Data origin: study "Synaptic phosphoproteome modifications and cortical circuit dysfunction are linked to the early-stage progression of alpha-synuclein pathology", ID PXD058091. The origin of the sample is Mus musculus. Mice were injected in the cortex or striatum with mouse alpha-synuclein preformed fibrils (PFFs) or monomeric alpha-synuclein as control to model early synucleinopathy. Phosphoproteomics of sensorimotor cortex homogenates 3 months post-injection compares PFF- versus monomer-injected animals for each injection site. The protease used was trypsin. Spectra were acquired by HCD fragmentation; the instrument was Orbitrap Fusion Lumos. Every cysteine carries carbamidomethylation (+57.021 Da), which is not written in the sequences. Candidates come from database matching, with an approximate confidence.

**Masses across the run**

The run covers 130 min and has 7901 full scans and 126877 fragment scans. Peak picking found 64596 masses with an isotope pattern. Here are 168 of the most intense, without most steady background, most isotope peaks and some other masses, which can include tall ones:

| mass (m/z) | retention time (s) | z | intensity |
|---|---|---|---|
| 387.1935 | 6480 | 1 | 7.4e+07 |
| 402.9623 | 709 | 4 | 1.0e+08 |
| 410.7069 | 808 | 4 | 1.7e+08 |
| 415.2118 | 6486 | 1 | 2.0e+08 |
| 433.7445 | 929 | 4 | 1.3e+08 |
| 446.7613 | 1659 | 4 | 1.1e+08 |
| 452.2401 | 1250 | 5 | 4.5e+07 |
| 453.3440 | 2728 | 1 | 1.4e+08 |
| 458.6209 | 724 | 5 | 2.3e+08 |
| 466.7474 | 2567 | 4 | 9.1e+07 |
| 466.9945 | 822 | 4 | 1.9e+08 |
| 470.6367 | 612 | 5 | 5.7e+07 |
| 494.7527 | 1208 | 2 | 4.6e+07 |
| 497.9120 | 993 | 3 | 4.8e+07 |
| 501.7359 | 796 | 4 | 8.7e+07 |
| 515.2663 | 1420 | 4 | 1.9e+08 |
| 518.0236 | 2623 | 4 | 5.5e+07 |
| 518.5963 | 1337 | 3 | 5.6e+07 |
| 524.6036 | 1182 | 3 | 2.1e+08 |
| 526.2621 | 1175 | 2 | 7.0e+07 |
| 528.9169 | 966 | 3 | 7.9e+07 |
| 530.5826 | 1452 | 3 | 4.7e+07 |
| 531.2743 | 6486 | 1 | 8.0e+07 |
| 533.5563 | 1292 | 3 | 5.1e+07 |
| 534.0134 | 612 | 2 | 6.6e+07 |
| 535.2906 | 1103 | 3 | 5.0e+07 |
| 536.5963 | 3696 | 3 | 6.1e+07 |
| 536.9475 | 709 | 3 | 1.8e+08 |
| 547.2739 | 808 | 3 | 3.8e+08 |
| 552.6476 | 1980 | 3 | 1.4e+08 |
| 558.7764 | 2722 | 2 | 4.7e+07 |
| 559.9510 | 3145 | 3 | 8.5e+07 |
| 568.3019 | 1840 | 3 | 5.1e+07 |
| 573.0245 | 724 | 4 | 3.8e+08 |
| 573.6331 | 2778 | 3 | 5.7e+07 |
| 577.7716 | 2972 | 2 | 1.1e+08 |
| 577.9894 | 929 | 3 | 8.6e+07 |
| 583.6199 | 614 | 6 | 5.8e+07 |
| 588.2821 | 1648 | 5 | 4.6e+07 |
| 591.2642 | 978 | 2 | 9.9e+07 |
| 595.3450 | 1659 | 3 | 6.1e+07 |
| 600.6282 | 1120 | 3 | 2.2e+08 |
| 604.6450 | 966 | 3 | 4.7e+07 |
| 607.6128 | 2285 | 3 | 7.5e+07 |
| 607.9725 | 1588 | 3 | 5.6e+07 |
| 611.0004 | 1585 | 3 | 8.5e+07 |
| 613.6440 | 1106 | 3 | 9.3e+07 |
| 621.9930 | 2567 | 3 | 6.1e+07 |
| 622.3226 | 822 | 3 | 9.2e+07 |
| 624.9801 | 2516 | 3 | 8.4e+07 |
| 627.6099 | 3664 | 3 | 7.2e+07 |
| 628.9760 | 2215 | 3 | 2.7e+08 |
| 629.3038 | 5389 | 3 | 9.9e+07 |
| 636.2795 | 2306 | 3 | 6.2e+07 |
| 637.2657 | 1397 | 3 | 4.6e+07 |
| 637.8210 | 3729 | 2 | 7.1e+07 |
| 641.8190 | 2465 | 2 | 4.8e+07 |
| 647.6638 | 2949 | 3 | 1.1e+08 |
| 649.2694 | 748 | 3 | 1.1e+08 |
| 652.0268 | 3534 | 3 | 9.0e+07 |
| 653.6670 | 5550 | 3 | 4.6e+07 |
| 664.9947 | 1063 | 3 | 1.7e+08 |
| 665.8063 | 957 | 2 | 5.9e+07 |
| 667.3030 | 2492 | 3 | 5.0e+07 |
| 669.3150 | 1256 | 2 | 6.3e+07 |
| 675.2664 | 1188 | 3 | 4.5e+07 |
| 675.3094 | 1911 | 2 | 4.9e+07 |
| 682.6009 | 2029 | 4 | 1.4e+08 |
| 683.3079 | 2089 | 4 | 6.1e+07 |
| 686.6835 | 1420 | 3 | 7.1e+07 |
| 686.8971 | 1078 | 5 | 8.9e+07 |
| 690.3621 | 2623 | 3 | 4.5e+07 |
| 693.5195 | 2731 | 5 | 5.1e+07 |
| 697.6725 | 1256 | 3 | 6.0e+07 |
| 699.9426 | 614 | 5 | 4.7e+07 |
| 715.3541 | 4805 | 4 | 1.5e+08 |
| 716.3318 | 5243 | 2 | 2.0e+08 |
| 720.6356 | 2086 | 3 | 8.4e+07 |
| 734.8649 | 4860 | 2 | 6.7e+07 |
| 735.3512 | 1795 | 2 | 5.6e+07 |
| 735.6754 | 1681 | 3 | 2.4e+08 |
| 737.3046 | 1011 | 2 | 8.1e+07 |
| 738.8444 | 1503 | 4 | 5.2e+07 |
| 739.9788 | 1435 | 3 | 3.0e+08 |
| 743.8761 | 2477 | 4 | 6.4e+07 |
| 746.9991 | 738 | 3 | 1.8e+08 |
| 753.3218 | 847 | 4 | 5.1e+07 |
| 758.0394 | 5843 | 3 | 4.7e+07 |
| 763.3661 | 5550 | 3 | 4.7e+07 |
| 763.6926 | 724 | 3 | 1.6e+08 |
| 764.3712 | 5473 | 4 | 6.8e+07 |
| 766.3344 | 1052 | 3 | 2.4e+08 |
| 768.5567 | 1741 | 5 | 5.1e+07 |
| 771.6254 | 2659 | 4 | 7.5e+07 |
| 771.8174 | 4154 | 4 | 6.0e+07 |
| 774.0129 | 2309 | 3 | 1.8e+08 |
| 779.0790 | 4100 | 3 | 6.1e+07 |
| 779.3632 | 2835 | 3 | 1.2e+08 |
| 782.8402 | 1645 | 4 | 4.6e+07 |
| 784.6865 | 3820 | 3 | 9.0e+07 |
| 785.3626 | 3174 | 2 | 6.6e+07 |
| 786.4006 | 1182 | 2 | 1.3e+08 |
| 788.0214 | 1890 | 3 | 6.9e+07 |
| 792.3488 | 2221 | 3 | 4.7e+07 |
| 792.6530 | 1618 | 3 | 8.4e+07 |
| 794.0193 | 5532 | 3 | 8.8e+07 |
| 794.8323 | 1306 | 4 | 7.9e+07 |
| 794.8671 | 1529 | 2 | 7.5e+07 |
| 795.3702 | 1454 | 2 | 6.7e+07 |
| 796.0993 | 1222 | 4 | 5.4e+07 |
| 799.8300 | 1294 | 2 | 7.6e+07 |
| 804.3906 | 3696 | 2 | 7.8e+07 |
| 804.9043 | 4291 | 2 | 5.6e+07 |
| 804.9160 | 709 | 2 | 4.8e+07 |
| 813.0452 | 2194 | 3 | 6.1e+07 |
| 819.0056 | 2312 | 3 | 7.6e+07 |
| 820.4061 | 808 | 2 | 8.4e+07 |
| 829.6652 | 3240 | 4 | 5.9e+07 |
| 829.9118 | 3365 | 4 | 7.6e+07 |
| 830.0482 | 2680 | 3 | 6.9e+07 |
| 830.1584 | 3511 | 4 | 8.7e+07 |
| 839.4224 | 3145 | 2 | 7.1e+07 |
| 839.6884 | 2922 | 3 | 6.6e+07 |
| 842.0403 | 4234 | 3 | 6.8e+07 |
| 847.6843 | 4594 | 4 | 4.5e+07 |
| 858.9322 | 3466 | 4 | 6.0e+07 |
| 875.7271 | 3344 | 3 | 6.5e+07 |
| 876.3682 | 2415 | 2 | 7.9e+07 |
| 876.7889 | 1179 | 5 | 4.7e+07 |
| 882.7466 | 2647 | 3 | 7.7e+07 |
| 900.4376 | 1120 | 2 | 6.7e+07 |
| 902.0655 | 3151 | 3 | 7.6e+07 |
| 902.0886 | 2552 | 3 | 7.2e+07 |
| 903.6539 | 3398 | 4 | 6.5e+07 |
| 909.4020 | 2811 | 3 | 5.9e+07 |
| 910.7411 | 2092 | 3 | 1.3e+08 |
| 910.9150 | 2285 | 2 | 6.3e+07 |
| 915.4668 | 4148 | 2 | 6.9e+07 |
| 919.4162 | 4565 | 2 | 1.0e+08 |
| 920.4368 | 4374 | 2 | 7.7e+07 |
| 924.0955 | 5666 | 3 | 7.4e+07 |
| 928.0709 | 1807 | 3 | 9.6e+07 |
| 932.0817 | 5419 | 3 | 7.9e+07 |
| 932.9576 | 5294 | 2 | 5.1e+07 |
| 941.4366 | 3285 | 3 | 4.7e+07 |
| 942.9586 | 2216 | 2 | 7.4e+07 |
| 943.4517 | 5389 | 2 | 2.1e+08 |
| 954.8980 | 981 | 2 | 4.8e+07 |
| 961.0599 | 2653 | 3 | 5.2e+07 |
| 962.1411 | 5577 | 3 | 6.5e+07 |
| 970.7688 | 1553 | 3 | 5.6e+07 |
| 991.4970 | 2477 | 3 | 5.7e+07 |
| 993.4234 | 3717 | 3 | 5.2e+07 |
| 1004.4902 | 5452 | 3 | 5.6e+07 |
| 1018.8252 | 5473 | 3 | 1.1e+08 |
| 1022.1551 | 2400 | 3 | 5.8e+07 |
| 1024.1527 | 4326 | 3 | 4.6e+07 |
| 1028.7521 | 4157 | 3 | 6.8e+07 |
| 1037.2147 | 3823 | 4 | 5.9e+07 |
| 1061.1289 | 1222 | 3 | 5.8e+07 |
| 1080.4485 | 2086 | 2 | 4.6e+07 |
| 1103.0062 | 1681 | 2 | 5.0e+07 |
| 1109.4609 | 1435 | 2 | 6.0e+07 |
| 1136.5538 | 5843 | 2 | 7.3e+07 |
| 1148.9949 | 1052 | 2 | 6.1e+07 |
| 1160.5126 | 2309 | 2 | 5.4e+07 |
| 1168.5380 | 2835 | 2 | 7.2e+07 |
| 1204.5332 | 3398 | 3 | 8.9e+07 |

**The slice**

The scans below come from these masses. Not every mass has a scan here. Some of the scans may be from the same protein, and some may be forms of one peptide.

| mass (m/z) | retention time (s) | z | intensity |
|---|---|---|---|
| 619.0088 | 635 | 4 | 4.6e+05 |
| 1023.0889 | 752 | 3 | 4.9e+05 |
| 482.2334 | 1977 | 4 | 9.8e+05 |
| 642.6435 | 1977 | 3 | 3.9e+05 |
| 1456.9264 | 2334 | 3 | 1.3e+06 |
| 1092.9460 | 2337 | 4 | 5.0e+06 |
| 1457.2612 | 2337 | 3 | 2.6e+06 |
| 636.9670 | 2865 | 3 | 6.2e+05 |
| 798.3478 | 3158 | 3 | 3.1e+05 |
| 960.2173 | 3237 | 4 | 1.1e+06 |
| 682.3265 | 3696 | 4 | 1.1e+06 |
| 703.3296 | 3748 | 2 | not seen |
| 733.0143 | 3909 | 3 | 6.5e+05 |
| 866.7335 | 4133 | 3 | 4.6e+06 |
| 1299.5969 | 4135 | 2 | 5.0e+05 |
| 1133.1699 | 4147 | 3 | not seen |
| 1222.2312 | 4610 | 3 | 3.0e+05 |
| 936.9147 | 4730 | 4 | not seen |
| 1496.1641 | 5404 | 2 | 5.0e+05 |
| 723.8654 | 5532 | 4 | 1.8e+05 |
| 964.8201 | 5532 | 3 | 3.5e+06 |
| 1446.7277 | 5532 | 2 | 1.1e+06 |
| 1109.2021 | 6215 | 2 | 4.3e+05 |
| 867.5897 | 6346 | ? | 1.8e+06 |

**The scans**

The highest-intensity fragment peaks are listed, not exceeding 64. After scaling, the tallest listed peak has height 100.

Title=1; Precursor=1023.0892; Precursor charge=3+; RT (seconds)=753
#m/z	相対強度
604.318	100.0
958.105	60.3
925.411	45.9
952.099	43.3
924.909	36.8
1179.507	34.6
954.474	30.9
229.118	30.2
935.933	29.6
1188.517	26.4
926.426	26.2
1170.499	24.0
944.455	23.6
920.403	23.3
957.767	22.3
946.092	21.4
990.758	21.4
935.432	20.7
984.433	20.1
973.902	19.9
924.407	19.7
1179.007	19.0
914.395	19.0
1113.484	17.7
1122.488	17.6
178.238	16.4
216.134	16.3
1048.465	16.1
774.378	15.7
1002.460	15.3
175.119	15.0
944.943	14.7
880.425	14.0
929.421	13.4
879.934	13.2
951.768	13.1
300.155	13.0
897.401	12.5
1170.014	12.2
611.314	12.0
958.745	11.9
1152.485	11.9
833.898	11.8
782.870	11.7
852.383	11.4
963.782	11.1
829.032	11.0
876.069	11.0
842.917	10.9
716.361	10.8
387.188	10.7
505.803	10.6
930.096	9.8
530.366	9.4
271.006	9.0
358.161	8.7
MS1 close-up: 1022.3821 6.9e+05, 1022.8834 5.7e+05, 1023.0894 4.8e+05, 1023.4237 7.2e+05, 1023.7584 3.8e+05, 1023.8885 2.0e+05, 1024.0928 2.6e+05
Assignment: IDAS(ph)KNEEDEGHSNSS(ph)PRHTEAAAAQR
Probability correct: 0.65
Other candidates: IDASKNEEDEGHS(ph)NSS(ph)PRHTEAAAAQR (0.05); IDAS(ph)KNEEDEGHS(ph)NSSPRHTEAAAAQR (0.05); IDASKNEEDEGHSNS(ph)S(ph)PRHTEAAAAQR (0.05)
The peaks do not settle the modification site.
From: Heterogeneous nuclear ribonucleoprotein D0 (Hnrnpd, Q60668)
Explained peaks for the first candidate: 175.119 (y(1)), 229.118 (b(2)), 300.155 (b(3)), 604.318 (y(11)^2+), 611.314 (b(6)-98), 716.361 (y(7)), 920.403 (y(17)-17^2+), 954.474 (y(9)), 984.433 (b(9)-98), 1170.499 (b(11)-98)

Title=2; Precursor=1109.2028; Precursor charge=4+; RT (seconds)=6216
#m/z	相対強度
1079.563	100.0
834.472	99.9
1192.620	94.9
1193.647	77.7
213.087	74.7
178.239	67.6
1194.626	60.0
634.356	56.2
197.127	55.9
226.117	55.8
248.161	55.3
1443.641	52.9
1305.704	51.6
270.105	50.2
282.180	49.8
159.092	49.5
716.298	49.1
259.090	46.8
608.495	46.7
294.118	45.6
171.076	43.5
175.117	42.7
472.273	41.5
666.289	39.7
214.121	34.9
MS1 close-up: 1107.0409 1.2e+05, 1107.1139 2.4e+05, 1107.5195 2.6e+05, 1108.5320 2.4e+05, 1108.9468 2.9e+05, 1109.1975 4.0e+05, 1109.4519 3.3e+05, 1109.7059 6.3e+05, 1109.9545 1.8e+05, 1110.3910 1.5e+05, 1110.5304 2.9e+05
Assignment: unknown

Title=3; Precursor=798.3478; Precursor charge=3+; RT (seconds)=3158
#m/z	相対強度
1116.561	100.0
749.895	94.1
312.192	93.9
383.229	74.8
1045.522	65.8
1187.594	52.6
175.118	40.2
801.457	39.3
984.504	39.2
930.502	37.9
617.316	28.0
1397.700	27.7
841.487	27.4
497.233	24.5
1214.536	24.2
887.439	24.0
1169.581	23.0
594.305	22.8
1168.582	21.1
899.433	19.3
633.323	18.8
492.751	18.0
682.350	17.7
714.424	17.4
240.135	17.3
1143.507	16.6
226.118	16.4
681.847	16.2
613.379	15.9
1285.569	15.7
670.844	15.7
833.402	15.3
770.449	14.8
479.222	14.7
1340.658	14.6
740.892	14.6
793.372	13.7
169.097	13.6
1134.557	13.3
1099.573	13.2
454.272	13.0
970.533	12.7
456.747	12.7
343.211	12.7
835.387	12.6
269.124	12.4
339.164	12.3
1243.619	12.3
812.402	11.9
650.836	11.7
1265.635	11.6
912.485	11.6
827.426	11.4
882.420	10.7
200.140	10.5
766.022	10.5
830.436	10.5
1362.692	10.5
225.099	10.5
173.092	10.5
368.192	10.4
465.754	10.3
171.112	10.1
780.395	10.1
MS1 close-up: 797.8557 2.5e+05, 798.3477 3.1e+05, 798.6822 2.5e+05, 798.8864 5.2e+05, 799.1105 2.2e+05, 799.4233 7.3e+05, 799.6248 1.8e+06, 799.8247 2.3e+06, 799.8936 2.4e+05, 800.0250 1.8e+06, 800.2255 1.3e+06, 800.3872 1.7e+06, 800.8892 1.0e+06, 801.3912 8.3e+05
Assignment: AS(ph)PTGTPGTT(ph)PPPSPGGGVGGAAWR
Probability correct: 0.35
Other candidates: ASPTGT(ph)PGTT(ph)PPPSPGGGVGGAAWR (0.25); AS(ph)PTGTPGT(ph)TPPPSPGGGVGGAAWR (0.10); ASPTGT(ph)PGT(ph)TPPPSPGGGVGGAAWR (0.05)
The peaks do not settle the modification site.
From: Serine/threonine-protein kinase BRSK1 (Brsk1, Q5RJI5), if the peptide is right
Explained peaks for the first candidate: 175.118 (y(1)), 339.164 (b(4)-98), 492.751 (y(11)^2+), 497.233 (b(6)-98), 617.316 (y(6)), 633.323 (y(14)^2+), 681.847 (y(15)^2+), 682.350 (y(15)^2+ iso1), 830.436 (y(9)), 887.439 (y(10)), 984.504 (y(11)), 1168.582 (y(13)), 1169.581 (y(13) iso1), 1265.635 (y(14)), 1362.692 (y(15))

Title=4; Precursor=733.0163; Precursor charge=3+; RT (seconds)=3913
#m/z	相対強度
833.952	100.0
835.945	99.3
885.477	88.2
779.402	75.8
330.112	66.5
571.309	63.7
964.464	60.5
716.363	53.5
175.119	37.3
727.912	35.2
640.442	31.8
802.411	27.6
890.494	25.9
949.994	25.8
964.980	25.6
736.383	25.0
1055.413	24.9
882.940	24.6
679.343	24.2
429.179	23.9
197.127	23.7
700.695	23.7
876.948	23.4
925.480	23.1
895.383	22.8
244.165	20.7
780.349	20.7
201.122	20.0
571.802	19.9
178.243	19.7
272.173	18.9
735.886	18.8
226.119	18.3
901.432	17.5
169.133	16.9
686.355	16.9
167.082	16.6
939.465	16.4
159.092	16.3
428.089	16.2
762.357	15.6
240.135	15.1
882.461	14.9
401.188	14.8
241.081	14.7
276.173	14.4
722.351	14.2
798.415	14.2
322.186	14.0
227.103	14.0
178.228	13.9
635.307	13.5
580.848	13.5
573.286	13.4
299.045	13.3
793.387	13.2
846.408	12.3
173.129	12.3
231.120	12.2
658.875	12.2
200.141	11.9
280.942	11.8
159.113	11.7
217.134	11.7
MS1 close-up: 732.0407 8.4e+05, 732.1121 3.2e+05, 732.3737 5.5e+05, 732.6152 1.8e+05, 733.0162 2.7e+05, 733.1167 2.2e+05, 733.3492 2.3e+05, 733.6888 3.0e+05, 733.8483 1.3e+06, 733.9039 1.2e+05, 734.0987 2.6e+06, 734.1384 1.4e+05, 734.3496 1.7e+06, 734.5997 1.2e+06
Assignment: S(ph)MEVLSITDAGSGGSPVPTRR
Probability correct: 0.90
From: Serine/threonine-protein kinase BRSK1 (Brsk1, Q5RJI5)
Explained peaks: 175.119 (y(1)), 299.045 (b(2)), 330.112 (b(3)-98), 428.089 (b(3)), 429.179 (b(4)-98), 571.309 (y(12)^2+), 679.343 (y(14)^2+), 735.886 (y(15)^2+), 736.383 (y(15)^2+ iso1), 779.402 (y(16)^2+), 835.945 (y(17)^2+), 885.477 (y(18)^2+), 949.994 (y(19)^2+)

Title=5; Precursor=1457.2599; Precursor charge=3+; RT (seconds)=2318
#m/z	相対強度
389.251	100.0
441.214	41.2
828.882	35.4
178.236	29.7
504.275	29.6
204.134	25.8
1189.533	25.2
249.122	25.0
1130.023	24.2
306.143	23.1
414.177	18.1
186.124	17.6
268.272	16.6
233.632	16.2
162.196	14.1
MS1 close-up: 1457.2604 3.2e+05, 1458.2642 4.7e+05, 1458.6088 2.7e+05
Assignment: none found

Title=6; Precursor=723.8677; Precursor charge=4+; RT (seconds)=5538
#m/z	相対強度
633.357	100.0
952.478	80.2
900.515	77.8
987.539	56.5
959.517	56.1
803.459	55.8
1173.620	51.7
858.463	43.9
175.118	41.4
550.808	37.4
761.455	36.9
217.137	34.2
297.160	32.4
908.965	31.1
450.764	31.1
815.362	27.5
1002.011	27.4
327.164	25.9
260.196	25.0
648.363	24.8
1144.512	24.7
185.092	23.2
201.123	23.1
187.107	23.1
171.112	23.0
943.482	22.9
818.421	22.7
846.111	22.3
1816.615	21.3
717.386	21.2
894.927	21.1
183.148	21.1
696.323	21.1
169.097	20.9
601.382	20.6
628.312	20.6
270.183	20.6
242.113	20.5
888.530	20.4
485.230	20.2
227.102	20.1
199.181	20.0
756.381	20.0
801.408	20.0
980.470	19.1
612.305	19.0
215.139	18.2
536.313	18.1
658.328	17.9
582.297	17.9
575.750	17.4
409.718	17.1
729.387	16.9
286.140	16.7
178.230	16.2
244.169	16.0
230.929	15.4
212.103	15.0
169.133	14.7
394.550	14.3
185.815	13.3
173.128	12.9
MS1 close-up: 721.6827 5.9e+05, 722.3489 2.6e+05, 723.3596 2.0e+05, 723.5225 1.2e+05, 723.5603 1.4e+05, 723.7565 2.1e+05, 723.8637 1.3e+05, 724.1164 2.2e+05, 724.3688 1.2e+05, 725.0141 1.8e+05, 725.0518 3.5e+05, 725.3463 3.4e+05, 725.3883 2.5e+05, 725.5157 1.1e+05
Assignment: VSAS(ph)PPPVTASTPAQFTSVSPAVPEFLK
Probability correct: 0.75
Other candidates: VS(ph)ASPPPVTASTPAQFTSVSPAVPEFLK (0.05)
The peaks do not settle the modification site.
From: Myocardin-related transcription factor B (Mrtfb, P59759), if the peptide is right
Explained peaks for the first candidate: 169.097 (b(2)-18), 187.107 (b(2)), 260.196 (y(2)), 286.140 (int(STP)), 327.164 (b(4)-98), 450.764 (y(8)^2+), 536.313 (y(4)), 633.357 (y(5)), 717.386 (b(8)-98), 803.459 (y(7)), 815.362 (b(8)), 900.515 (y(8)), 987.539 (y(9))

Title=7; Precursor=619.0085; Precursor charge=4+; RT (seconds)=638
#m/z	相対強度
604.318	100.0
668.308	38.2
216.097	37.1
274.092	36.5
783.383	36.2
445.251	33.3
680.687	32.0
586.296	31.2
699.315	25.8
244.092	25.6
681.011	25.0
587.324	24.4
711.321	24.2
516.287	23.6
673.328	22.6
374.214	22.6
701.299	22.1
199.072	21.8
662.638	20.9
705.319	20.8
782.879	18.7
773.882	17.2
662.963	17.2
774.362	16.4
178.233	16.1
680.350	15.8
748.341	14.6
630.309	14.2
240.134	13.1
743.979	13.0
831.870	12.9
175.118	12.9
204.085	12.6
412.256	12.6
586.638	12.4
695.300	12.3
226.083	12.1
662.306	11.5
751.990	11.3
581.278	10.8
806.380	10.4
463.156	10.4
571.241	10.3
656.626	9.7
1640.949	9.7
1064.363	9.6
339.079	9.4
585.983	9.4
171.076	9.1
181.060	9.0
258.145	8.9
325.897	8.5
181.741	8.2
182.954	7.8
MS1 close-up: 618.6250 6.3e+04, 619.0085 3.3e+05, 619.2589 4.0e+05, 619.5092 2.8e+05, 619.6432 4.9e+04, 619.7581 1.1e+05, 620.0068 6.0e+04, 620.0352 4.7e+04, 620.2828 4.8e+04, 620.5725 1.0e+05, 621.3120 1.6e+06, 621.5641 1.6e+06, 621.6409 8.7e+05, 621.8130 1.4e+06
Assignment: NEEDEGHSNSS(ph)PRHTEAAAAQR
Probability correct: 0.75
Other candidates: NEEDEGHSNS(ph)SPRHTEAAAAQR (0.05); NEEDEGHS(ph)NSSPRHTEAAAAQR (0.05)
The peaks do not settle the modification site.
From: Heterogeneous nuclear ribonucleoprotein D0 (Hnrnpd, Q60668)
Explained peaks for the first candidate: 175.118 (y(1)), 216.097 (a(2)), 226.083 (b(2)-18), 244.092 (b(2)), 374.214 (y(3)), 445.251 (y(4)), 516.287 (y(5)), 587.324 (y(6)), 604.318 (y(11)^2+), 743.979 (y(20)^3+), 782.879 (y(15)-98^2+), 831.870 (y(15)^2+)

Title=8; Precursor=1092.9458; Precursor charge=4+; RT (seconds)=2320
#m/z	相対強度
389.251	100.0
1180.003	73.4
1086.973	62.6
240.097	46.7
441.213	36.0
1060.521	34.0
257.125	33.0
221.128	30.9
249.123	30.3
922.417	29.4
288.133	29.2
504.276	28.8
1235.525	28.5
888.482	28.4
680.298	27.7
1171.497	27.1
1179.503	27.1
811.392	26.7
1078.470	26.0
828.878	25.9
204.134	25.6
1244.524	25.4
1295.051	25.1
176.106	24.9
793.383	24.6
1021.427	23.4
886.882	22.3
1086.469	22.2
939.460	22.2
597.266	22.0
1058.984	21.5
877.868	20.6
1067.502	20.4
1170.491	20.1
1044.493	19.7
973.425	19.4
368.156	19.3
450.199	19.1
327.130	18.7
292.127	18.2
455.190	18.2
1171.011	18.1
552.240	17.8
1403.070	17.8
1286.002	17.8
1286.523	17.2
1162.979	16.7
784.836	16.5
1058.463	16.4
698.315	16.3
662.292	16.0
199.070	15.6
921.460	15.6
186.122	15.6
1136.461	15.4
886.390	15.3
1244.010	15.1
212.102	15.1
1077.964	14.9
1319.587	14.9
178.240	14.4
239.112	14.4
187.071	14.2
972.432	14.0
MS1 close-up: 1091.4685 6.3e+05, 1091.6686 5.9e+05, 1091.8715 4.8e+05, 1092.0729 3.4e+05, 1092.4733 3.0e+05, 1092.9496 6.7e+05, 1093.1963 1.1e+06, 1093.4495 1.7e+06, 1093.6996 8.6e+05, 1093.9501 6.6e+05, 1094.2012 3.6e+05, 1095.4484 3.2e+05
Assignment: FTGYQTIQQQSSSETEGEGGNTADAS(ph)S(ph)EEEGDRVEDGKGK
Probability correct: 0.30
Other candidates: FTGYQTIQQQS(ph)SSETEGEGGNTADASS(ph)EEEGDRVEDGKGK (0.05); FTGYQTIQQQSSSETEGEGGNT(ph)ADASS(ph)EEEGDRVEDGKGK (0.05); FTGYQTIQQQSS(ph)SETEGEGGNTADASS(ph)EEEGDRVEDGKGK (0.05)
The peaks do not settle the modification site.
From: Hepatoma-derived growth factor-related protein 3 (Hdgfl3, Q9JMG7), if the peptide is right
Explained peaks for the first candidate: 186.122 (y(2)-18), 204.134 (y(2)), 221.128 (a(2)), 249.123 (b(2)), 288.133 (b(3)-18), 389.251 (y(4)), 450.199 (int(TGYQ)), 504.276 (y(5)), 597.266 (b(5)), 680.298 (b(6)-18), 698.315 (b(6)), 793.383 (b(7)-18), 811.392 (b(7)), 877.868 (y(16)-98^2+), 888.482 (y(8)), 921.460 (b(8)-18), 922.417 (b(8)-17), 939.460 (b(8)), 1021.427 (y(19)-98^2+), 1060.521 (y(10)), 1067.502 (b(9))

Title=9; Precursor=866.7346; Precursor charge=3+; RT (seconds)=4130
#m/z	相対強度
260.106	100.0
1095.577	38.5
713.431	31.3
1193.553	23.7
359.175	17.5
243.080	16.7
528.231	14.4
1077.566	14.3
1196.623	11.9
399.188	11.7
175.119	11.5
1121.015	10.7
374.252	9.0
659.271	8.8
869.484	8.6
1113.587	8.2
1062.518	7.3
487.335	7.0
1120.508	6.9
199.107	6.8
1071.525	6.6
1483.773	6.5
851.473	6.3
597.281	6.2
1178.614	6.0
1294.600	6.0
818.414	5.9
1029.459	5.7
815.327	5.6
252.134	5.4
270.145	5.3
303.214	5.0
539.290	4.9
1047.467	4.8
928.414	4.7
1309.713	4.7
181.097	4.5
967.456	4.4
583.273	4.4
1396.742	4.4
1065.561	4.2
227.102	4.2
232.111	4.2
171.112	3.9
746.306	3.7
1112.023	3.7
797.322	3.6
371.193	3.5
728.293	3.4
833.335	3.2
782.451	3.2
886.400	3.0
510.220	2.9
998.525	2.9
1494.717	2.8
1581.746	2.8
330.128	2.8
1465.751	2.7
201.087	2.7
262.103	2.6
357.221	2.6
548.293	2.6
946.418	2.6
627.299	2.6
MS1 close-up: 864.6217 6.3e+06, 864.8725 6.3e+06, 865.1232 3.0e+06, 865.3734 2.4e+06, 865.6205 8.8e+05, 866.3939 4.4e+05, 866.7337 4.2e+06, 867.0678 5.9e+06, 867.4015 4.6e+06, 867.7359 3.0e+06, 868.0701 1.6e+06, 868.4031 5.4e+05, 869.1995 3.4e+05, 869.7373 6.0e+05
Assignment: MQVPTAEEMSSLTPESS(ph)PELAKR
Probability correct: 0.90
Other candidates: MQVPTAEEMSSLTPES(ph)SPELAKR (0.05)
The peaks do not settle the modification site.
From: Serine/threonine-protein kinase BRSK1 (Brsk1, Q5RJI5)
Explained peaks for the first candidate: 171.112 (int(PT-28)), 175.119 (y(1)), 181.097 (int(PT-18)), 199.107 (int(PT)), 201.087 (int(AE)), 227.102 (int(PE)), 232.111 (a(2)), 243.080 (b(2)-17), 252.134 (int(PTA-18)), 260.106 (b(2)), 270.145 (int(PTA)), 303.214 (y(2)), 330.128 (int(AEE)), 357.221 (y(6)^2+), 359.175 (b(3)), 374.252 (y(3)), 399.188 (int(PTAE)), 487.335 (y(4)), 528.231 (int(PTAEE)), 548.293 (y(10)-98^2+), 597.281 (y(10)^2+), 659.271 (int(PTAEEM)), 713.431 (y(6)), 782.451 (y(7)-98), 869.484 (y(8)-98), 886.400 (b(8)), 967.456 (y(8)), 998.525 (y(9)-98), 1071.525 (y(20)-98^2+), 1095.577 (y(10)-98), 1120.508 (y(20)^2+), 1121.015 (y(20)^2+ iso1), 1193.553 (y(10)), 1196.623 (y(11)-98), 1294.600 (y(11)), 1309.713 (y(12)-98), 1396.742 (y(13)-98), 1483.773 (y(14)-98), 1494.717 (y(13)), 1581.746 (y(14))

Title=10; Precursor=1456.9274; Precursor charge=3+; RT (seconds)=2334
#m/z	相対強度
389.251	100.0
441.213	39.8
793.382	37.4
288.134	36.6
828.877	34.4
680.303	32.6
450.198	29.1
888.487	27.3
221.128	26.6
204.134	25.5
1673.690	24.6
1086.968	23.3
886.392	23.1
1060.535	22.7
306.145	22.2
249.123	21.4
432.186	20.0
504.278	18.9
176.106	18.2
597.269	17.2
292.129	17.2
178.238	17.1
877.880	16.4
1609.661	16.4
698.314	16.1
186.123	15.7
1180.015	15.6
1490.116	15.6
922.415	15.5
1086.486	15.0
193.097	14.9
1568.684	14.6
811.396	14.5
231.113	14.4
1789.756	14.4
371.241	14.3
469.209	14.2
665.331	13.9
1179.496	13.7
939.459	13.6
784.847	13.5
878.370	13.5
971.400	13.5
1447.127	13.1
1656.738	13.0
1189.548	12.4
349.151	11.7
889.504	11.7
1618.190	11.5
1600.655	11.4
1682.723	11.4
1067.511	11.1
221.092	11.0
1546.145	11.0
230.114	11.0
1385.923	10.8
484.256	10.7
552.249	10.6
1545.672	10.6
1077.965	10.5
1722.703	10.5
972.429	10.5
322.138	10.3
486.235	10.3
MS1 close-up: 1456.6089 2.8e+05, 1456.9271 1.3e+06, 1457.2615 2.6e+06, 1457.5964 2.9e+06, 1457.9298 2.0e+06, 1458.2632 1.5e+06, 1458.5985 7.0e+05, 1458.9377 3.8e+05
Assignment: FTGYQTIQQQS(ph)SSETEGEGGNTADASS(ph)EEEGDRVEDGKGK
Probability correct: 0.05
Other candidates: FTGYQTIQQQSSS(ph)ETEGEGGNTADASS(ph)EEEGDRVEDGKGK (0.05); FTGYQTIQQQSSSETEGEGGNTADAS(ph)S(ph)EEEGDRVEDGKGK (0.05); FTGYQTIQQQS(ph)SSETEGEGGNTADAS(ph)SEEEGDRVEDGKGK (0.05)
The peaks do not settle the modification site.
From: Hepatoma-derived growth factor-related protein 3 (Hdgfl3, Q9JMG7), if the peptide is right
Explained peaks for the first candidate: 186.123 (y(2)-18), 193.097 (int(GY-28)), 204.134 (y(2)), 221.092 (int(GY)), 221.128 (a(2)), 230.114 (int(QT)), 231.113 (b(2)-18), 249.123 (b(2)), 288.134 (b(3)-18), 292.129 (int(YQ)), 306.145 (b(3)), 322.138 (int(TGY)), 349.151 (int(GYQ)), 371.241 (y(4)-18), 389.251 (y(4)), 441.213 (a(4)), 450.198 (int(TGYQ)), 469.209 (b(4)), 504.278 (y(5)), 597.269 (b(5)), 680.303 (b(6)-18), 698.314 (b(6)), 793.382 (b(7)-18), 811.396 (b(7)), 888.487 (y(8)), 939.459 (b(8)), 971.400 (y(18)-17^2+), 1060.535 (y(10)), 1067.511 (b(9)), 1789.756 (y(17)-98)

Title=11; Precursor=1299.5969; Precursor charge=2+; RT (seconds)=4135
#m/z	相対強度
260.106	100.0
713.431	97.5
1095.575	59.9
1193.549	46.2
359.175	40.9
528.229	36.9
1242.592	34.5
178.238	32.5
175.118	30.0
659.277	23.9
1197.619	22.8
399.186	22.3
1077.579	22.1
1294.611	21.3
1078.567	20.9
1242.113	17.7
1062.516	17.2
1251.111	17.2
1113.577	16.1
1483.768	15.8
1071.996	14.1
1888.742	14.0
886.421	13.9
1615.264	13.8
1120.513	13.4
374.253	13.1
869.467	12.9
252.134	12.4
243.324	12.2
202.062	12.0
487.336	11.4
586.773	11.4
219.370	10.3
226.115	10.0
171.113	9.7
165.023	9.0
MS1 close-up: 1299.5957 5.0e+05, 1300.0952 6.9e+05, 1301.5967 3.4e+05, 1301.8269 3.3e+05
Same neutral mass as scan 9, in a different charge state and at about the same time. Shared peaks include that scan's b(3), y(1), y(3), y(4), y(6), y(10), y(11) and y(20)^2+.
Assignment: MQVPTAEEMSSLTPESS(ph)PELAKR
Probability correct: 0.85
Other candidates: MQVPTAEEMSSLTPES(ph)SPELAKR (0.05)
The peaks do not settle the modification site.
From: Serine/threonine-protein kinase BRSK1 (Brsk1, Q5RJI5)
Explained peaks for the first candidate: 175.118 (y(1)), 260.106 (b(2)), 359.175 (b(3)), 374.253 (y(3)), 399.186 (int(PTAE)), 487.336 (y(4)), 528.229 (int(PTAEE)), 713.431 (y(6)), 1071.996 (y(19)^2+), 1095.575 (y(10)-98), 1120.513 (y(20)^2+), 1193.549 (y(10)), 1294.611 (y(11)), 1483.768 (y(14)-98)

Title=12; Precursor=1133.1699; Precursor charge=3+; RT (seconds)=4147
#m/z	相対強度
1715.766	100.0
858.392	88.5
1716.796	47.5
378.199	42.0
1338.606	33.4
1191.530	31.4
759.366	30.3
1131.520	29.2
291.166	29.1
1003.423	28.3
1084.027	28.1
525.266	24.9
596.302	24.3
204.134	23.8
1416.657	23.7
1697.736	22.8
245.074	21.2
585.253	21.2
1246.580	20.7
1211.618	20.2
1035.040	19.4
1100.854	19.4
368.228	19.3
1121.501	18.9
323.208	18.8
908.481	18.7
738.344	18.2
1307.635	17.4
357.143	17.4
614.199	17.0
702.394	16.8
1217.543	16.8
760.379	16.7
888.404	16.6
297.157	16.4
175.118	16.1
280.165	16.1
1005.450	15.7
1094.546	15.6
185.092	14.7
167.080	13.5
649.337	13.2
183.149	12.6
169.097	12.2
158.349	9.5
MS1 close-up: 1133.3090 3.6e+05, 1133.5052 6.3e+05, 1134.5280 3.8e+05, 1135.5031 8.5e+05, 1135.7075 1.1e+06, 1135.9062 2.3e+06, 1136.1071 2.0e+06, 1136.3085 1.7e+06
Assignment: VKAS(ph)PITNDGEDEFVPSDGLDKDEYAFSSGK
Probability correct: 0.90
Other candidates: VKASPIT(ph)NDGEDEFVPSDGLDKDEYAFSSGK (0.05)
The peaks do not settle the modification site.
From: DNA topoisomerase 2-beta (Top2b, Q64511)
Explained peaks for the first candidate: 167.080 (int(PS-18)), 185.092 (int(PS)), 204.134 (y(2)), 245.074 (int(ED)), 291.166 (y(3)), 368.228 (b(4)-98), 378.199 (y(4)), 525.266 (y(5)), 585.253 (int(PSDGLD)), 596.302 (y(6)), 759.366 (y(7)), 858.392 (y(16)^2+), 888.404 (y(8)), 908.481 (b(9)-98), 1003.423 (y(9)), 1094.546 (b(11)-98), 1131.520 (y(10)), 1338.606 (b(13)-98), 1416.657 (y(13)), 1697.736 (y(16)-18), 1715.766 (y(16))

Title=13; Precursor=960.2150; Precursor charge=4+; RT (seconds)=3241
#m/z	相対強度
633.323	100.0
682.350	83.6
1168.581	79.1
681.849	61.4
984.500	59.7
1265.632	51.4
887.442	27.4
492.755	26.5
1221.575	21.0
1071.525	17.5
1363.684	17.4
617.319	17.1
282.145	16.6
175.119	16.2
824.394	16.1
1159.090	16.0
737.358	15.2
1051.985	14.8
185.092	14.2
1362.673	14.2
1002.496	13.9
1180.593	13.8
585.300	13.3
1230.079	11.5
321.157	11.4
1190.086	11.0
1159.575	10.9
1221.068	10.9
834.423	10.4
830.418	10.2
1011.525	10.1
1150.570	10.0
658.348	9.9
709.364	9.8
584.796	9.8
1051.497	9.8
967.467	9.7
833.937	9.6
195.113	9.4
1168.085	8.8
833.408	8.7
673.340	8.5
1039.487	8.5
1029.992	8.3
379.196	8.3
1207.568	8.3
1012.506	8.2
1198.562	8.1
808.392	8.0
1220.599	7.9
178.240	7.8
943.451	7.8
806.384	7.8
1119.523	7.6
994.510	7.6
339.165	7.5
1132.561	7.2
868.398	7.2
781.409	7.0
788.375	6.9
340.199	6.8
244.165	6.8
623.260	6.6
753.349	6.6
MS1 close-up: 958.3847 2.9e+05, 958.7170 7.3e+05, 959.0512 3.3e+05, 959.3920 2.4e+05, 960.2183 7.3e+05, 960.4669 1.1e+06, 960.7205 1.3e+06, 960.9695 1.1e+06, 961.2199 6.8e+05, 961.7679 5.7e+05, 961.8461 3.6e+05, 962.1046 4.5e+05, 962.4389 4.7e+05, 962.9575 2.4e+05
Assignment: SSGGTPLHSPLHTPRAS(ph)PTGTPGTTPPPSPGGGVGGAAWR
Probability correct: 0.45
Other candidates: SSGGTPLHSPLHT(ph)PRASPTGTPGTTPPPSPGGGVGGAAWR (0.25); SSGGTPLHSPLHTPRASPTGT(ph)PGTTPPPSPGGGVGGAAWR (0.10)
The peaks do not settle the modification site.
From: Serine/threonine-protein kinase BRSK1 (Brsk1, Q5RJI5), if the peptide is right
Explained peaks for the first candidate: 175.119 (y(1)), 185.092 (int(SP)), 195.113 (int(PP)), 282.145 (int(PPS)), 339.165 (int(PSPG)), 379.196 (int(PPPS)), 492.755 (y(11)^2+), 584.796 (y(13)^2+), 585.300 (y(13)^2+ iso1), 617.319 (y(6)), 633.323 (y(14)^2+), 673.340 (y(15)-17^2+), 681.849 (y(15)^2+), 682.350 (y(15)^2+ iso1), 709.364 (a(8)), 737.358 (b(8)), 806.384 (b(9)-18), 824.394 (b(9)), 830.418 (y(9)), 887.442 (y(10)), 967.467 (y(11)-17), 984.500 (y(11)), 1011.525 (b(21)-98^2+), 1051.497 (b(21)-18^2+), 1051.985 (b(21)-17^2+), 1071.525 (y(12)), 1150.570 (y(13)-18), 1168.581 (y(13)), 1230.079 (b(25)-17^2+), 1265.632 (y(14)), 1362.673 (y(15)), 1363.684 (y(15) iso1)

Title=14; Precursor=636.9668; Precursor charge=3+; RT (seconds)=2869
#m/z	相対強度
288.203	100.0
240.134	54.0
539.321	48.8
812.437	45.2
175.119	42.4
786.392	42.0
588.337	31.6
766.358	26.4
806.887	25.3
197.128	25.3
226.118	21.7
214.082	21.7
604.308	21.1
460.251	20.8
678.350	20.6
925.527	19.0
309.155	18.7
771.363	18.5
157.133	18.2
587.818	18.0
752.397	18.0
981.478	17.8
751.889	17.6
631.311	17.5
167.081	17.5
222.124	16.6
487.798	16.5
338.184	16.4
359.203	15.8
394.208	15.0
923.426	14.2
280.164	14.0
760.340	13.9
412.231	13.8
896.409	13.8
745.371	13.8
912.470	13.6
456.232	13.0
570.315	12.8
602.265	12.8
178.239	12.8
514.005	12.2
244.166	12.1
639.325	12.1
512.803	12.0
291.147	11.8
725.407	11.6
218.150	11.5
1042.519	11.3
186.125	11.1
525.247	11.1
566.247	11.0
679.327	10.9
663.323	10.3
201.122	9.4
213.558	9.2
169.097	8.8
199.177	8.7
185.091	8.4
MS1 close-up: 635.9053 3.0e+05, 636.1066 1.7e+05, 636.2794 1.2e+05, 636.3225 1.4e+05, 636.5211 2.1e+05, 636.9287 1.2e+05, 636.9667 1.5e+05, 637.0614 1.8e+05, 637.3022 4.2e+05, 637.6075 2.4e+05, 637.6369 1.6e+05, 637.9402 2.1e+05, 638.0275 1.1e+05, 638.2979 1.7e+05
Assignment: (pyro)-QKS(ph)FSEDVISHKGDLR
Probability correct: 0.99
From: Dystonin (Dst, Q91ZU6)
Explained peaks: 175.119 (y(1)), 186.125 (int(KG)), 201.122 (int(IS)), 222.124 (b(2)-18), 240.134 (b(2)), 288.203 (y(2)), 309.155 (b(3)-98), 338.184 (int(ISH)), 456.232 (b(4)-98), 460.251 (y(4)), 512.803 (y(9)^2+), 570.315 (y(10)^2+), 588.337 (y(5)), 604.308 (precursor-98^3+), 678.350 (y(12)^2+), 725.407 (y(6)), 751.889 (y(13)^2+), 752.397 (y(13)^2+ iso1), 786.392 (y(14)-98^2+), 812.437 (y(7)), 925.527 (y(8))

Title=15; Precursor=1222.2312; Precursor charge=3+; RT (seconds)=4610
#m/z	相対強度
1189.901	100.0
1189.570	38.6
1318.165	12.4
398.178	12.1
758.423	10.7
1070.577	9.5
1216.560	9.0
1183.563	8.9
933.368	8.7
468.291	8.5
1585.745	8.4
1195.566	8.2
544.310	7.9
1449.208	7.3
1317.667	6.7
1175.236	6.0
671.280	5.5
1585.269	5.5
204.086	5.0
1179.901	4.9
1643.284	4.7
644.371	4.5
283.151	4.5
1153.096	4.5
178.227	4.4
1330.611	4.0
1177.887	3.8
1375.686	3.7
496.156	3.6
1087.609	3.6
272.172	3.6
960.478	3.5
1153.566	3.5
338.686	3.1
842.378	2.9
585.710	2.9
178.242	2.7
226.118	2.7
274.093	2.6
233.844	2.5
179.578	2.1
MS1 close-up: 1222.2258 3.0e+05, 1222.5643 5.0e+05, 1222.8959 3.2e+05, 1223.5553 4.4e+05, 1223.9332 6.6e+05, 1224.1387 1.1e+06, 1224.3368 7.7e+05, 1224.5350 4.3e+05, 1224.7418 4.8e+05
Assignment: RGS(ph)DASDFDISEIQSVCSDVETVPQTHRPVPR
Probability correct: 0.90
From: Dystonin (Dst, Q91ZU6)
Explained peaks: 226.118 (int(PQ)), 272.172 (y(2)), 283.151 (b(3)-98), 398.178 (b(4)-98), 468.291 (y(4)), 496.156 (b(4)), 544.310 (y(9)^2+), 644.371 (y(11)^2+), 671.280 (b(7)-98), 758.423 (y(13)^2+), 933.368 (b(9)-98), 1070.577 (y(9)-17), 1087.609 (y(9)), 1153.096 (y(20)^2+), 1189.570 (precursor-98^3+), 1189.901 (precursor-98^3+ iso1), 1216.560 (precursor-17^3+), 1317.667 (y(23)^2+), 1318.165 (y(23)^2+ iso1), 1585.269 (y(28)^2+)

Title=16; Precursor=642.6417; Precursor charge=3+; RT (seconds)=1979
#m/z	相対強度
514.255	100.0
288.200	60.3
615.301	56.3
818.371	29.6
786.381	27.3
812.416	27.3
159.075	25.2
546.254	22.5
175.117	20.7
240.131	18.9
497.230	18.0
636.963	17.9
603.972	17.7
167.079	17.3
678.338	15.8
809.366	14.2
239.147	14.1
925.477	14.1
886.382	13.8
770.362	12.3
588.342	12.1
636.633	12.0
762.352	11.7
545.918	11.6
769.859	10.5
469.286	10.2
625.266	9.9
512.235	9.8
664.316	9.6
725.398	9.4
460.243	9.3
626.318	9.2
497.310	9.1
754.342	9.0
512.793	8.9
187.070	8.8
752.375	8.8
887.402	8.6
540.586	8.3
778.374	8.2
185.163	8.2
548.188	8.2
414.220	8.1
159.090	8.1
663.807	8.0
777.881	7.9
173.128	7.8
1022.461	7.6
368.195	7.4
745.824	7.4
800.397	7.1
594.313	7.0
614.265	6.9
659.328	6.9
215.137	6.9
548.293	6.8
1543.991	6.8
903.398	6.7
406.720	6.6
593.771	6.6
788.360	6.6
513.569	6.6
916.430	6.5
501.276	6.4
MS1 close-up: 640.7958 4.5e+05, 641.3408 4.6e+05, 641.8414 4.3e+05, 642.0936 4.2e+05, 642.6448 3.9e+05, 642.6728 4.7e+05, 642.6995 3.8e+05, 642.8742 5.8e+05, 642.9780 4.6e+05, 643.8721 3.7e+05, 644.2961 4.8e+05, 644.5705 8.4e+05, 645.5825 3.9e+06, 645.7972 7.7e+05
Compared with scan 14, the neutral mass is about 17.02 Da heavier. The peaks in common include that scan's y(1), y(2), y(4), y(5), y(6), y(9)^2+ and y(12)^2+.
Assignment: QKS(ph)FSEDVISHKGDLR
Probability correct: 0.95
From: Dystonin (Dst, Q91ZU6)
Explained peaks: 175.117 (y(1)), 239.147 (b(2)-18), 240.131 (b(2)-17), 288.200 (y(2)), 406.720 (y(7)^2+), 460.243 (y(4)), 512.793 (y(9)^2+), 588.342 (y(5)), 626.318 (y(11)-17^2+), 636.633 (precursor-18^3+), 636.963 (precursor-17^3+), 678.338 (y(12)^2+), 725.398 (y(6)), 762.352 (b(13)^2+), 786.381 (y(14)-98^2+), 812.416 (y(7)), 903.398 (b(8)-98)

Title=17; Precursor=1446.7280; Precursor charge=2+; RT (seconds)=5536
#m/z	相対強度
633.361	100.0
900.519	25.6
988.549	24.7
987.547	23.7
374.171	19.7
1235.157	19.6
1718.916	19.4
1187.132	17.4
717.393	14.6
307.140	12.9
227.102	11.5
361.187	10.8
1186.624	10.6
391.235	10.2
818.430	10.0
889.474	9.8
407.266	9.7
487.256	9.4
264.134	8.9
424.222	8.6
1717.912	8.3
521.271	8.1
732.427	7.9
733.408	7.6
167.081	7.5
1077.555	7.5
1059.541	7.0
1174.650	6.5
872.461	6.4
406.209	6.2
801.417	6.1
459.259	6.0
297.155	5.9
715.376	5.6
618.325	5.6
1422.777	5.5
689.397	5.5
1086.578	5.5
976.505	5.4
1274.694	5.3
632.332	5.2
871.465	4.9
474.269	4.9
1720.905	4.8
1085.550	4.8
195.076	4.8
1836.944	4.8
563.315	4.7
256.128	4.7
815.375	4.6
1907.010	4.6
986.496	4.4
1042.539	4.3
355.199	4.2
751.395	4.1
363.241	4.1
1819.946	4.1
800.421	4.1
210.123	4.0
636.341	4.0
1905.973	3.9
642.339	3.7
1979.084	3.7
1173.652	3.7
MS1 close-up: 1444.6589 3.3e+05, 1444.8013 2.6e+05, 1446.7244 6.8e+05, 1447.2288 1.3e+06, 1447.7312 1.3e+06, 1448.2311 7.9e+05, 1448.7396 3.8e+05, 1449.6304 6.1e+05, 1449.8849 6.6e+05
Assignment: VSAS(ph)PPPVTASTPAQFTSVSPAVPEFLK
Probability correct: 0.90
Other candidates: VS(ph)ASPPPVTASTPAQFTSVSPAVPEFLK (0.05)
The peaks do not settle the modification site.
From: Myocardin-related transcription factor B (Mrtfb, P59759)
Explained peaks for the first candidate: 227.102 (int(PE)), 256.128 (int(SPA)), 297.155 (int(PAQ)), 355.199 (int(VSPA)), 374.171 (int(PEF)), 391.235 (int(PPPV)), 407.266 (y(3)), 424.222 (b(5)-98), 487.256 (int(PEFL)), 521.271 (b(6)-98), 563.315 (int(PPPVTA)), 618.325 (b(7)-98), 633.361 (y(5)), 717.393 (b(8)-98), 732.427 (y(6)), 815.375 (b(8)), 818.430 (b(9)-98), 889.474 (b(10)-98), 900.519 (y(8)), 976.505 (b(11)-98), 987.547 (y(9)), 988.549 (y(9) iso1), 1077.555 (b(12)-98), 1173.652 (y(11)), 1274.694 (y(12)), 1717.912 (y(16)), 1905.973 (y(18))

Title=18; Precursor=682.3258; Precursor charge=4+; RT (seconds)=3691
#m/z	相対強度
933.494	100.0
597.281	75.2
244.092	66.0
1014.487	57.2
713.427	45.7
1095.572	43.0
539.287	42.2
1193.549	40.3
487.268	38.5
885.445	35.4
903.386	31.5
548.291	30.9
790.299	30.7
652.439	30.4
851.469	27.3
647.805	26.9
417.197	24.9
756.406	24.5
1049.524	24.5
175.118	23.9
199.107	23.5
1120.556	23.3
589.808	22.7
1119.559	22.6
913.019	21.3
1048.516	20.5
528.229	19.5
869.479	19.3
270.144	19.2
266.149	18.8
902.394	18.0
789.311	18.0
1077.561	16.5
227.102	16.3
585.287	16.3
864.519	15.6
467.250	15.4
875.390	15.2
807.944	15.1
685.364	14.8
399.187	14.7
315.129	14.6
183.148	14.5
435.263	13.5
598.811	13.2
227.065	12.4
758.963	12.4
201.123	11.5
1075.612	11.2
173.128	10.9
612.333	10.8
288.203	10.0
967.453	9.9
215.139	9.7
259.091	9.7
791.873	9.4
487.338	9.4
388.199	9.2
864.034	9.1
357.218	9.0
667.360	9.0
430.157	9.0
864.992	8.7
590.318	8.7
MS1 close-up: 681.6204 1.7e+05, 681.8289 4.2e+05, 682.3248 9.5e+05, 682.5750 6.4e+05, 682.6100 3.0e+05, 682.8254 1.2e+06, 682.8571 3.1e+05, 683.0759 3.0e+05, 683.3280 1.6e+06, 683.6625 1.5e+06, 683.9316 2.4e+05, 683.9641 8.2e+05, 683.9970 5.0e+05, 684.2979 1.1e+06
Against scan 9, the neutral mass is about 128.09 Da heavier. The peaks in common include that scan's y(1), y(4), y(6), y(6)^2+, y(8), y(10) and y(10)^2+. Shifted by that mass: that scan's b(2) to 388.199 (b(3) here), b(3) to 487.268 (b(4) here), b(8) to 1014.487 (b(9) here).
Assignment: KMQVPTAEEMSSLTPESS(ph)PELAKR
Probability correct: 0.70
Other candidates: KMQVPTAEEMSSLTPES(ph)SPELAKR (0.25)
The peaks do not settle the modification site.
From: Serine/threonine-protein kinase BRSK1 (Brsk1, Q5RJI5)
Explained peaks for the first candidate: 175.118 (y(1)), 270.144 (int(PTA)), 357.218 (y(6)^2+), 388.199 (b(3)), 399.187 (int(PTAE)), 487.268 (b(4)), 487.338 (y(4)), 528.229 (int(PTAEE)), 548.291 (y(10)-98^2+), 597.281 (y(10)^2+), 598.811 (y(11)-98^2+), 647.805 (y(11)^2+), 667.360 (b(6)-18), 685.364 (b(6)), 713.427 (y(6)), 756.406 (b(7)), 869.479 (y(8)-98), 885.445 (b(8)), 967.453 (y(8)), 1014.487 (b(9)), 1095.572 (y(10)-98), 1193.549 (y(10))
Apparently also in the isolation window: DQADPQCLFLR (2+, m/z 681.83): 244.092 (b(2)), 288.203 (y(2)), 315.129 (b(3)), 430.157 (b(4)), 933.494 (y(7)), 1048.516 (y(8)), 1119.559 (y(9))

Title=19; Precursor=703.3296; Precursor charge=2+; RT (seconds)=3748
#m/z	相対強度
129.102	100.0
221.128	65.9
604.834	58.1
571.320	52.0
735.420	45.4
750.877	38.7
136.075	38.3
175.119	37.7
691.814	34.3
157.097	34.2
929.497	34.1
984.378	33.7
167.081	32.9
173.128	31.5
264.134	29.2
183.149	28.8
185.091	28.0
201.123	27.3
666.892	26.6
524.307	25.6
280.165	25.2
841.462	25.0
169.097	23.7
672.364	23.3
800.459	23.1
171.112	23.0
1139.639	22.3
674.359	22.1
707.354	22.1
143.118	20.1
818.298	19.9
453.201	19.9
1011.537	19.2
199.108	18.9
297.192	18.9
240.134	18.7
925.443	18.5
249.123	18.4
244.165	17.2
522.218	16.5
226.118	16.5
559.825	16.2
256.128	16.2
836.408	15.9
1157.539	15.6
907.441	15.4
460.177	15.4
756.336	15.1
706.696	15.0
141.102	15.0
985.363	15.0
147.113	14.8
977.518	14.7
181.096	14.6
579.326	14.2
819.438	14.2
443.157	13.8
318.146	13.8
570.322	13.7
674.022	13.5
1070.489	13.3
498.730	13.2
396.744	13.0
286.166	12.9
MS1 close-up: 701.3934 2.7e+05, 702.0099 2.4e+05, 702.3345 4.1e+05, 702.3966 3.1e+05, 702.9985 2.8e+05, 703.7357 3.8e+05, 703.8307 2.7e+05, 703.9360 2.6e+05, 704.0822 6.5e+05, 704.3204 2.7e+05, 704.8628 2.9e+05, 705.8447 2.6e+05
Assignment: TFSYAGFEMQPK
Probability correct: 0.75
From: T-complex protein 1 subunit eta (Cct7, P80313), if the peptide is right
Explained peaks: 129.102 (y(1)-18), 136.075 (imm. Y), 147.113 (y(1)), 221.128 (a(2)), 244.165 (y(2)), 249.123 (b(2)), 318.146 (b(3)-18), 756.336 (b(7)-18), 836.408 (y(7)), 907.441 (y(8)), 1070.489 (y(9)), 1157.539 (y(10))

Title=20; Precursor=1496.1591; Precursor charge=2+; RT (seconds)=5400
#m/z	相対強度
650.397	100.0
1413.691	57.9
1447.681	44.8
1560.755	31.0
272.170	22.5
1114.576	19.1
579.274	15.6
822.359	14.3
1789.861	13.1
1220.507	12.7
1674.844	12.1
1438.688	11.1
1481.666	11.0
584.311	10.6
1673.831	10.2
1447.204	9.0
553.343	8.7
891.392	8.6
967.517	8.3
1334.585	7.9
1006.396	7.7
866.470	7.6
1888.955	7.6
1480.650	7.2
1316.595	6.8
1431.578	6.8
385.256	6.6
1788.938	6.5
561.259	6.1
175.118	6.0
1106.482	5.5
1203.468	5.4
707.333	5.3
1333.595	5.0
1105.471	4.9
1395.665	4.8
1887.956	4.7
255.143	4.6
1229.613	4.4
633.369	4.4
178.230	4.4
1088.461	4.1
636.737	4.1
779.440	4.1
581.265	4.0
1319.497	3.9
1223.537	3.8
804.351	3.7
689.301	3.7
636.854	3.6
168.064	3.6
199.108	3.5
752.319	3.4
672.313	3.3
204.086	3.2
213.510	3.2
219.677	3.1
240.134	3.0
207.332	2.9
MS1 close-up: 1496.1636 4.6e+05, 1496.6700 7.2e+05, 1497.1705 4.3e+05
Assignment: KTSFDQDS(ph)DVDIFPSDFTSEPPALPR
Probability correct: 0.90
From: DNA topoisomerase 2-beta (Top2b, Q64511)
Explained peaks: 175.118 (y(1)), 255.143 (y(2)-17), 272.170 (y(2)), 385.256 (y(3)), 553.343 (y(5)), 561.259 (b(5)-18), 579.274 (b(5)), 633.369 (y(6)-17), 650.397 (y(6)), 707.333 (b(6)), 779.440 (y(7)), 804.351 (b(7)-18), 822.359 (b(7)), 866.470 (y(8)), 967.517 (y(9)), 1006.396 (b(9)-98), 1105.471 (b(10)-98), 1106.482 (b(10)-98 iso1), 1114.576 (y(10)), 1220.507 (b(11)-98), 1229.613 (y(11)), 1333.595 (b(12)-98), 1413.691 (y(13)), 1431.578 (b(12)), 1480.650 (b(13)-98), 1481.666 (b(13)-98 iso1), 1560.755 (y(14)), 1673.831 (y(15)), 1674.844 (y(15) iso1), 1887.956 (y(17)), 1888.955 (y(17) iso1)

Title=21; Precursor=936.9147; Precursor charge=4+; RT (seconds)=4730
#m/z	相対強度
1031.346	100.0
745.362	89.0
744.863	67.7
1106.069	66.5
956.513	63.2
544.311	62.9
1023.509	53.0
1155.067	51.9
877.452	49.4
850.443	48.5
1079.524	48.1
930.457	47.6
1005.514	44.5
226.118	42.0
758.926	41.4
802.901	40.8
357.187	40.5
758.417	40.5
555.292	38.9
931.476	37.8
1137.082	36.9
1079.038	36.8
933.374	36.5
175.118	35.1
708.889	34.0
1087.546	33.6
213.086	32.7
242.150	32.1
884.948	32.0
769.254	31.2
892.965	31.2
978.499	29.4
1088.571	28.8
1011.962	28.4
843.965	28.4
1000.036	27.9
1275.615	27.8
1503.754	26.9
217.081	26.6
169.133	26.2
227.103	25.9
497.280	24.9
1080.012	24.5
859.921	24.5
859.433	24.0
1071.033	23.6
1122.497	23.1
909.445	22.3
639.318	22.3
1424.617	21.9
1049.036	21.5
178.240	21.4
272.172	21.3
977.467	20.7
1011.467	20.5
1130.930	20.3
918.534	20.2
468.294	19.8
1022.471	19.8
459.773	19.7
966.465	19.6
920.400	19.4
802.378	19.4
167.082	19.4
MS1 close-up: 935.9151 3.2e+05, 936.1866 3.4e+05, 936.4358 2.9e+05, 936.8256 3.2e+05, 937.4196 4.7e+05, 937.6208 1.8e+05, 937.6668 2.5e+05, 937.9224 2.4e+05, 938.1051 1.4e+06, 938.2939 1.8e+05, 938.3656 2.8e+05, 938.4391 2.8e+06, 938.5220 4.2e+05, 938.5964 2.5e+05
Against scan 15, this peptide measures about 79.96 Da heavier. The peaks in common include that scan's y(2), y(4), y(9)^2+ and y(13)^2+.
Assignment: RGS(ph)DASDFDISEIQSVCS(ph)DVETVPQTHRPVPR
Probability correct: 0.55
Other candidates: RGSDAS(ph)DFDISEIQSVCS(ph)DVETVPQTHRPVPR (0.25)
The peaks do not settle the modification site.
From: Dystonin (Dst, Q91ZU6)
Explained peaks for the first candidate: 175.118 (y(1)), 272.172 (y(2)), 468.294 (y(4)), 544.311 (y(9)^2+), 708.889 (y(12)^2+), 758.417 (y(13)^2+), 758.926 (y(13)^2+ iso1), 769.254 (b(7)), 850.443 (y(15)-98^2+), 930.457 (y(16)-98^2+), 933.374 (b(9)-98), 1023.509 (y(18)-98^2+), 1031.346 (b(9)), 1087.546 (y(19)-98^2+)

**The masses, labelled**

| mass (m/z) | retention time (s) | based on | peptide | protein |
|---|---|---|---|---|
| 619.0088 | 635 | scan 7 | NEEDEGHSNSS(ph)PRHTEAAAAQR (site uncertain) | Hnrnpd |
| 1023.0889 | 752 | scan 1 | IDAS(ph)KNEEDEGHSNSS(ph)PRHTEAAAAQR (site uncertain) | Hnrnpd |
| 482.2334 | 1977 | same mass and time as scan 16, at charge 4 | QKS(ph)FSEDVISHKGDLR | Dst |
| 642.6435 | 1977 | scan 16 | QKS(ph)FSEDVISHKGDLR | Dst |
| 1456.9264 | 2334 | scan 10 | FTGYQTIQQQS(ph)SSETEGEGGNTADASS(ph)EEEGDRVEDGKGK (only a guess) | Hdgfl3, if the peptide is right |
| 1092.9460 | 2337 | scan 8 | FTGYQTIQQQSSSETEGEGGNTADAS(ph)S(ph)EEEGDRVEDGKGK (only a guess) | Hdgfl3, if the peptide is right |
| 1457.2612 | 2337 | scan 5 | unknown | - |
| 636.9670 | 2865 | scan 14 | (pyro)-QKS(ph)FSEDVISHKGDLR | Dst |
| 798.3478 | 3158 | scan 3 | AS(ph)PTGTPGTT(ph)PPPSPGGGVGGAAWR (only a guess) | Brsk1, if the peptide is right |
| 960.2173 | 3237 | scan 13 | SSGGTPLHSPLHTPRAS(ph)PTGTPGTTPPPSPGGGVGGAAWR (only a guess) | Brsk1, if the peptide is right |
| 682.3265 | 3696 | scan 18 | KMQVPTAEEMSSLTPESS(ph)PELAKR (site uncertain) | Brsk1 |
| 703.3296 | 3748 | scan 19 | TFSYAGFEMQPK (uncertain) | Cct7, if the peptide is right |
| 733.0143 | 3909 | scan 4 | S(ph)MEVLSITDAGSGGSPVPTRR | Brsk1 |
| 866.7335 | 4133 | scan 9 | MQVPTAEEMSSLTPESS(ph)PELAKR (site uncertain) | Brsk1 |
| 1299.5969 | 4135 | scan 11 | MQVPTAEEMSSLTPESS(ph)PELAKR (site uncertain) | Brsk1 |
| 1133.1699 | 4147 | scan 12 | VKAS(ph)PITNDGEDEFVPSDGLDKDEYAFSSGK (site uncertain) | Top2b |
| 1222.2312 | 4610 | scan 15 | RGS(ph)DASDFDISEIQSVCSDVETVPQTHRPVPR | Dst |
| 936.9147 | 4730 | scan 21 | RGS(ph)DASDFDISEIQSVCS(ph)DVETVPQTHRPVPR (site uncertain) | Dst |
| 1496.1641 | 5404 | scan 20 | KTSFDQDS(ph)DVDIFPSDFTSEPPALPR | Top2b |
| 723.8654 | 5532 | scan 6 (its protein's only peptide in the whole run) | VSAS(ph)PPPVTASTPAQFTSVSPAVPEFLK (uncertain) | Mrtfb, if the peptide is right (rests on one peptide) |
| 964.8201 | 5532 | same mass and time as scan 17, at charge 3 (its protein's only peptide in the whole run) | VSAS(ph)PPPVTASTPAQFTSVSPAVPEFLK (site uncertain) | Mrtfb (rests on one peptide) |
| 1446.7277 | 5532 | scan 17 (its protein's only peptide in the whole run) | VSAS(ph)PPPVTASTPAQFTSVSPAVPEFLK (site uncertain) | Mrtfb (rests on one peptide) |
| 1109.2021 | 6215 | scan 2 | unknown | - |
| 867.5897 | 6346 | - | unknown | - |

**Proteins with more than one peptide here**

- Scans 1 and 7: 2 peptides of Heterogeneous nuclear ribonucleoprotein D0 (Hnrnpd, Q60668). These scans cover residues 68-94 of its 355 residues.
- Scans 4, 9, 11 and 18: 3 peptides of Serine/threonine-protein kinase BRSK1 (Brsk1, Q5RJI5). These scans cover residues 399-419 and 570-593 of its 778 residues. Scans 3 and 13 may belong here too.
- Scans 12 and 20: 2 peptides of DNA topoisomerase 2-beta (Top2b, Q64511). These scans cover residues 1384-1414 and 1561-1586 of its 1612 residues.
- Scans 14, 15, 16 and 21: 2 peptides of Dystonin (Dst, Q91ZU6). These scans cover residues 3892-3907 and 7331-7362 of its 7393 residues.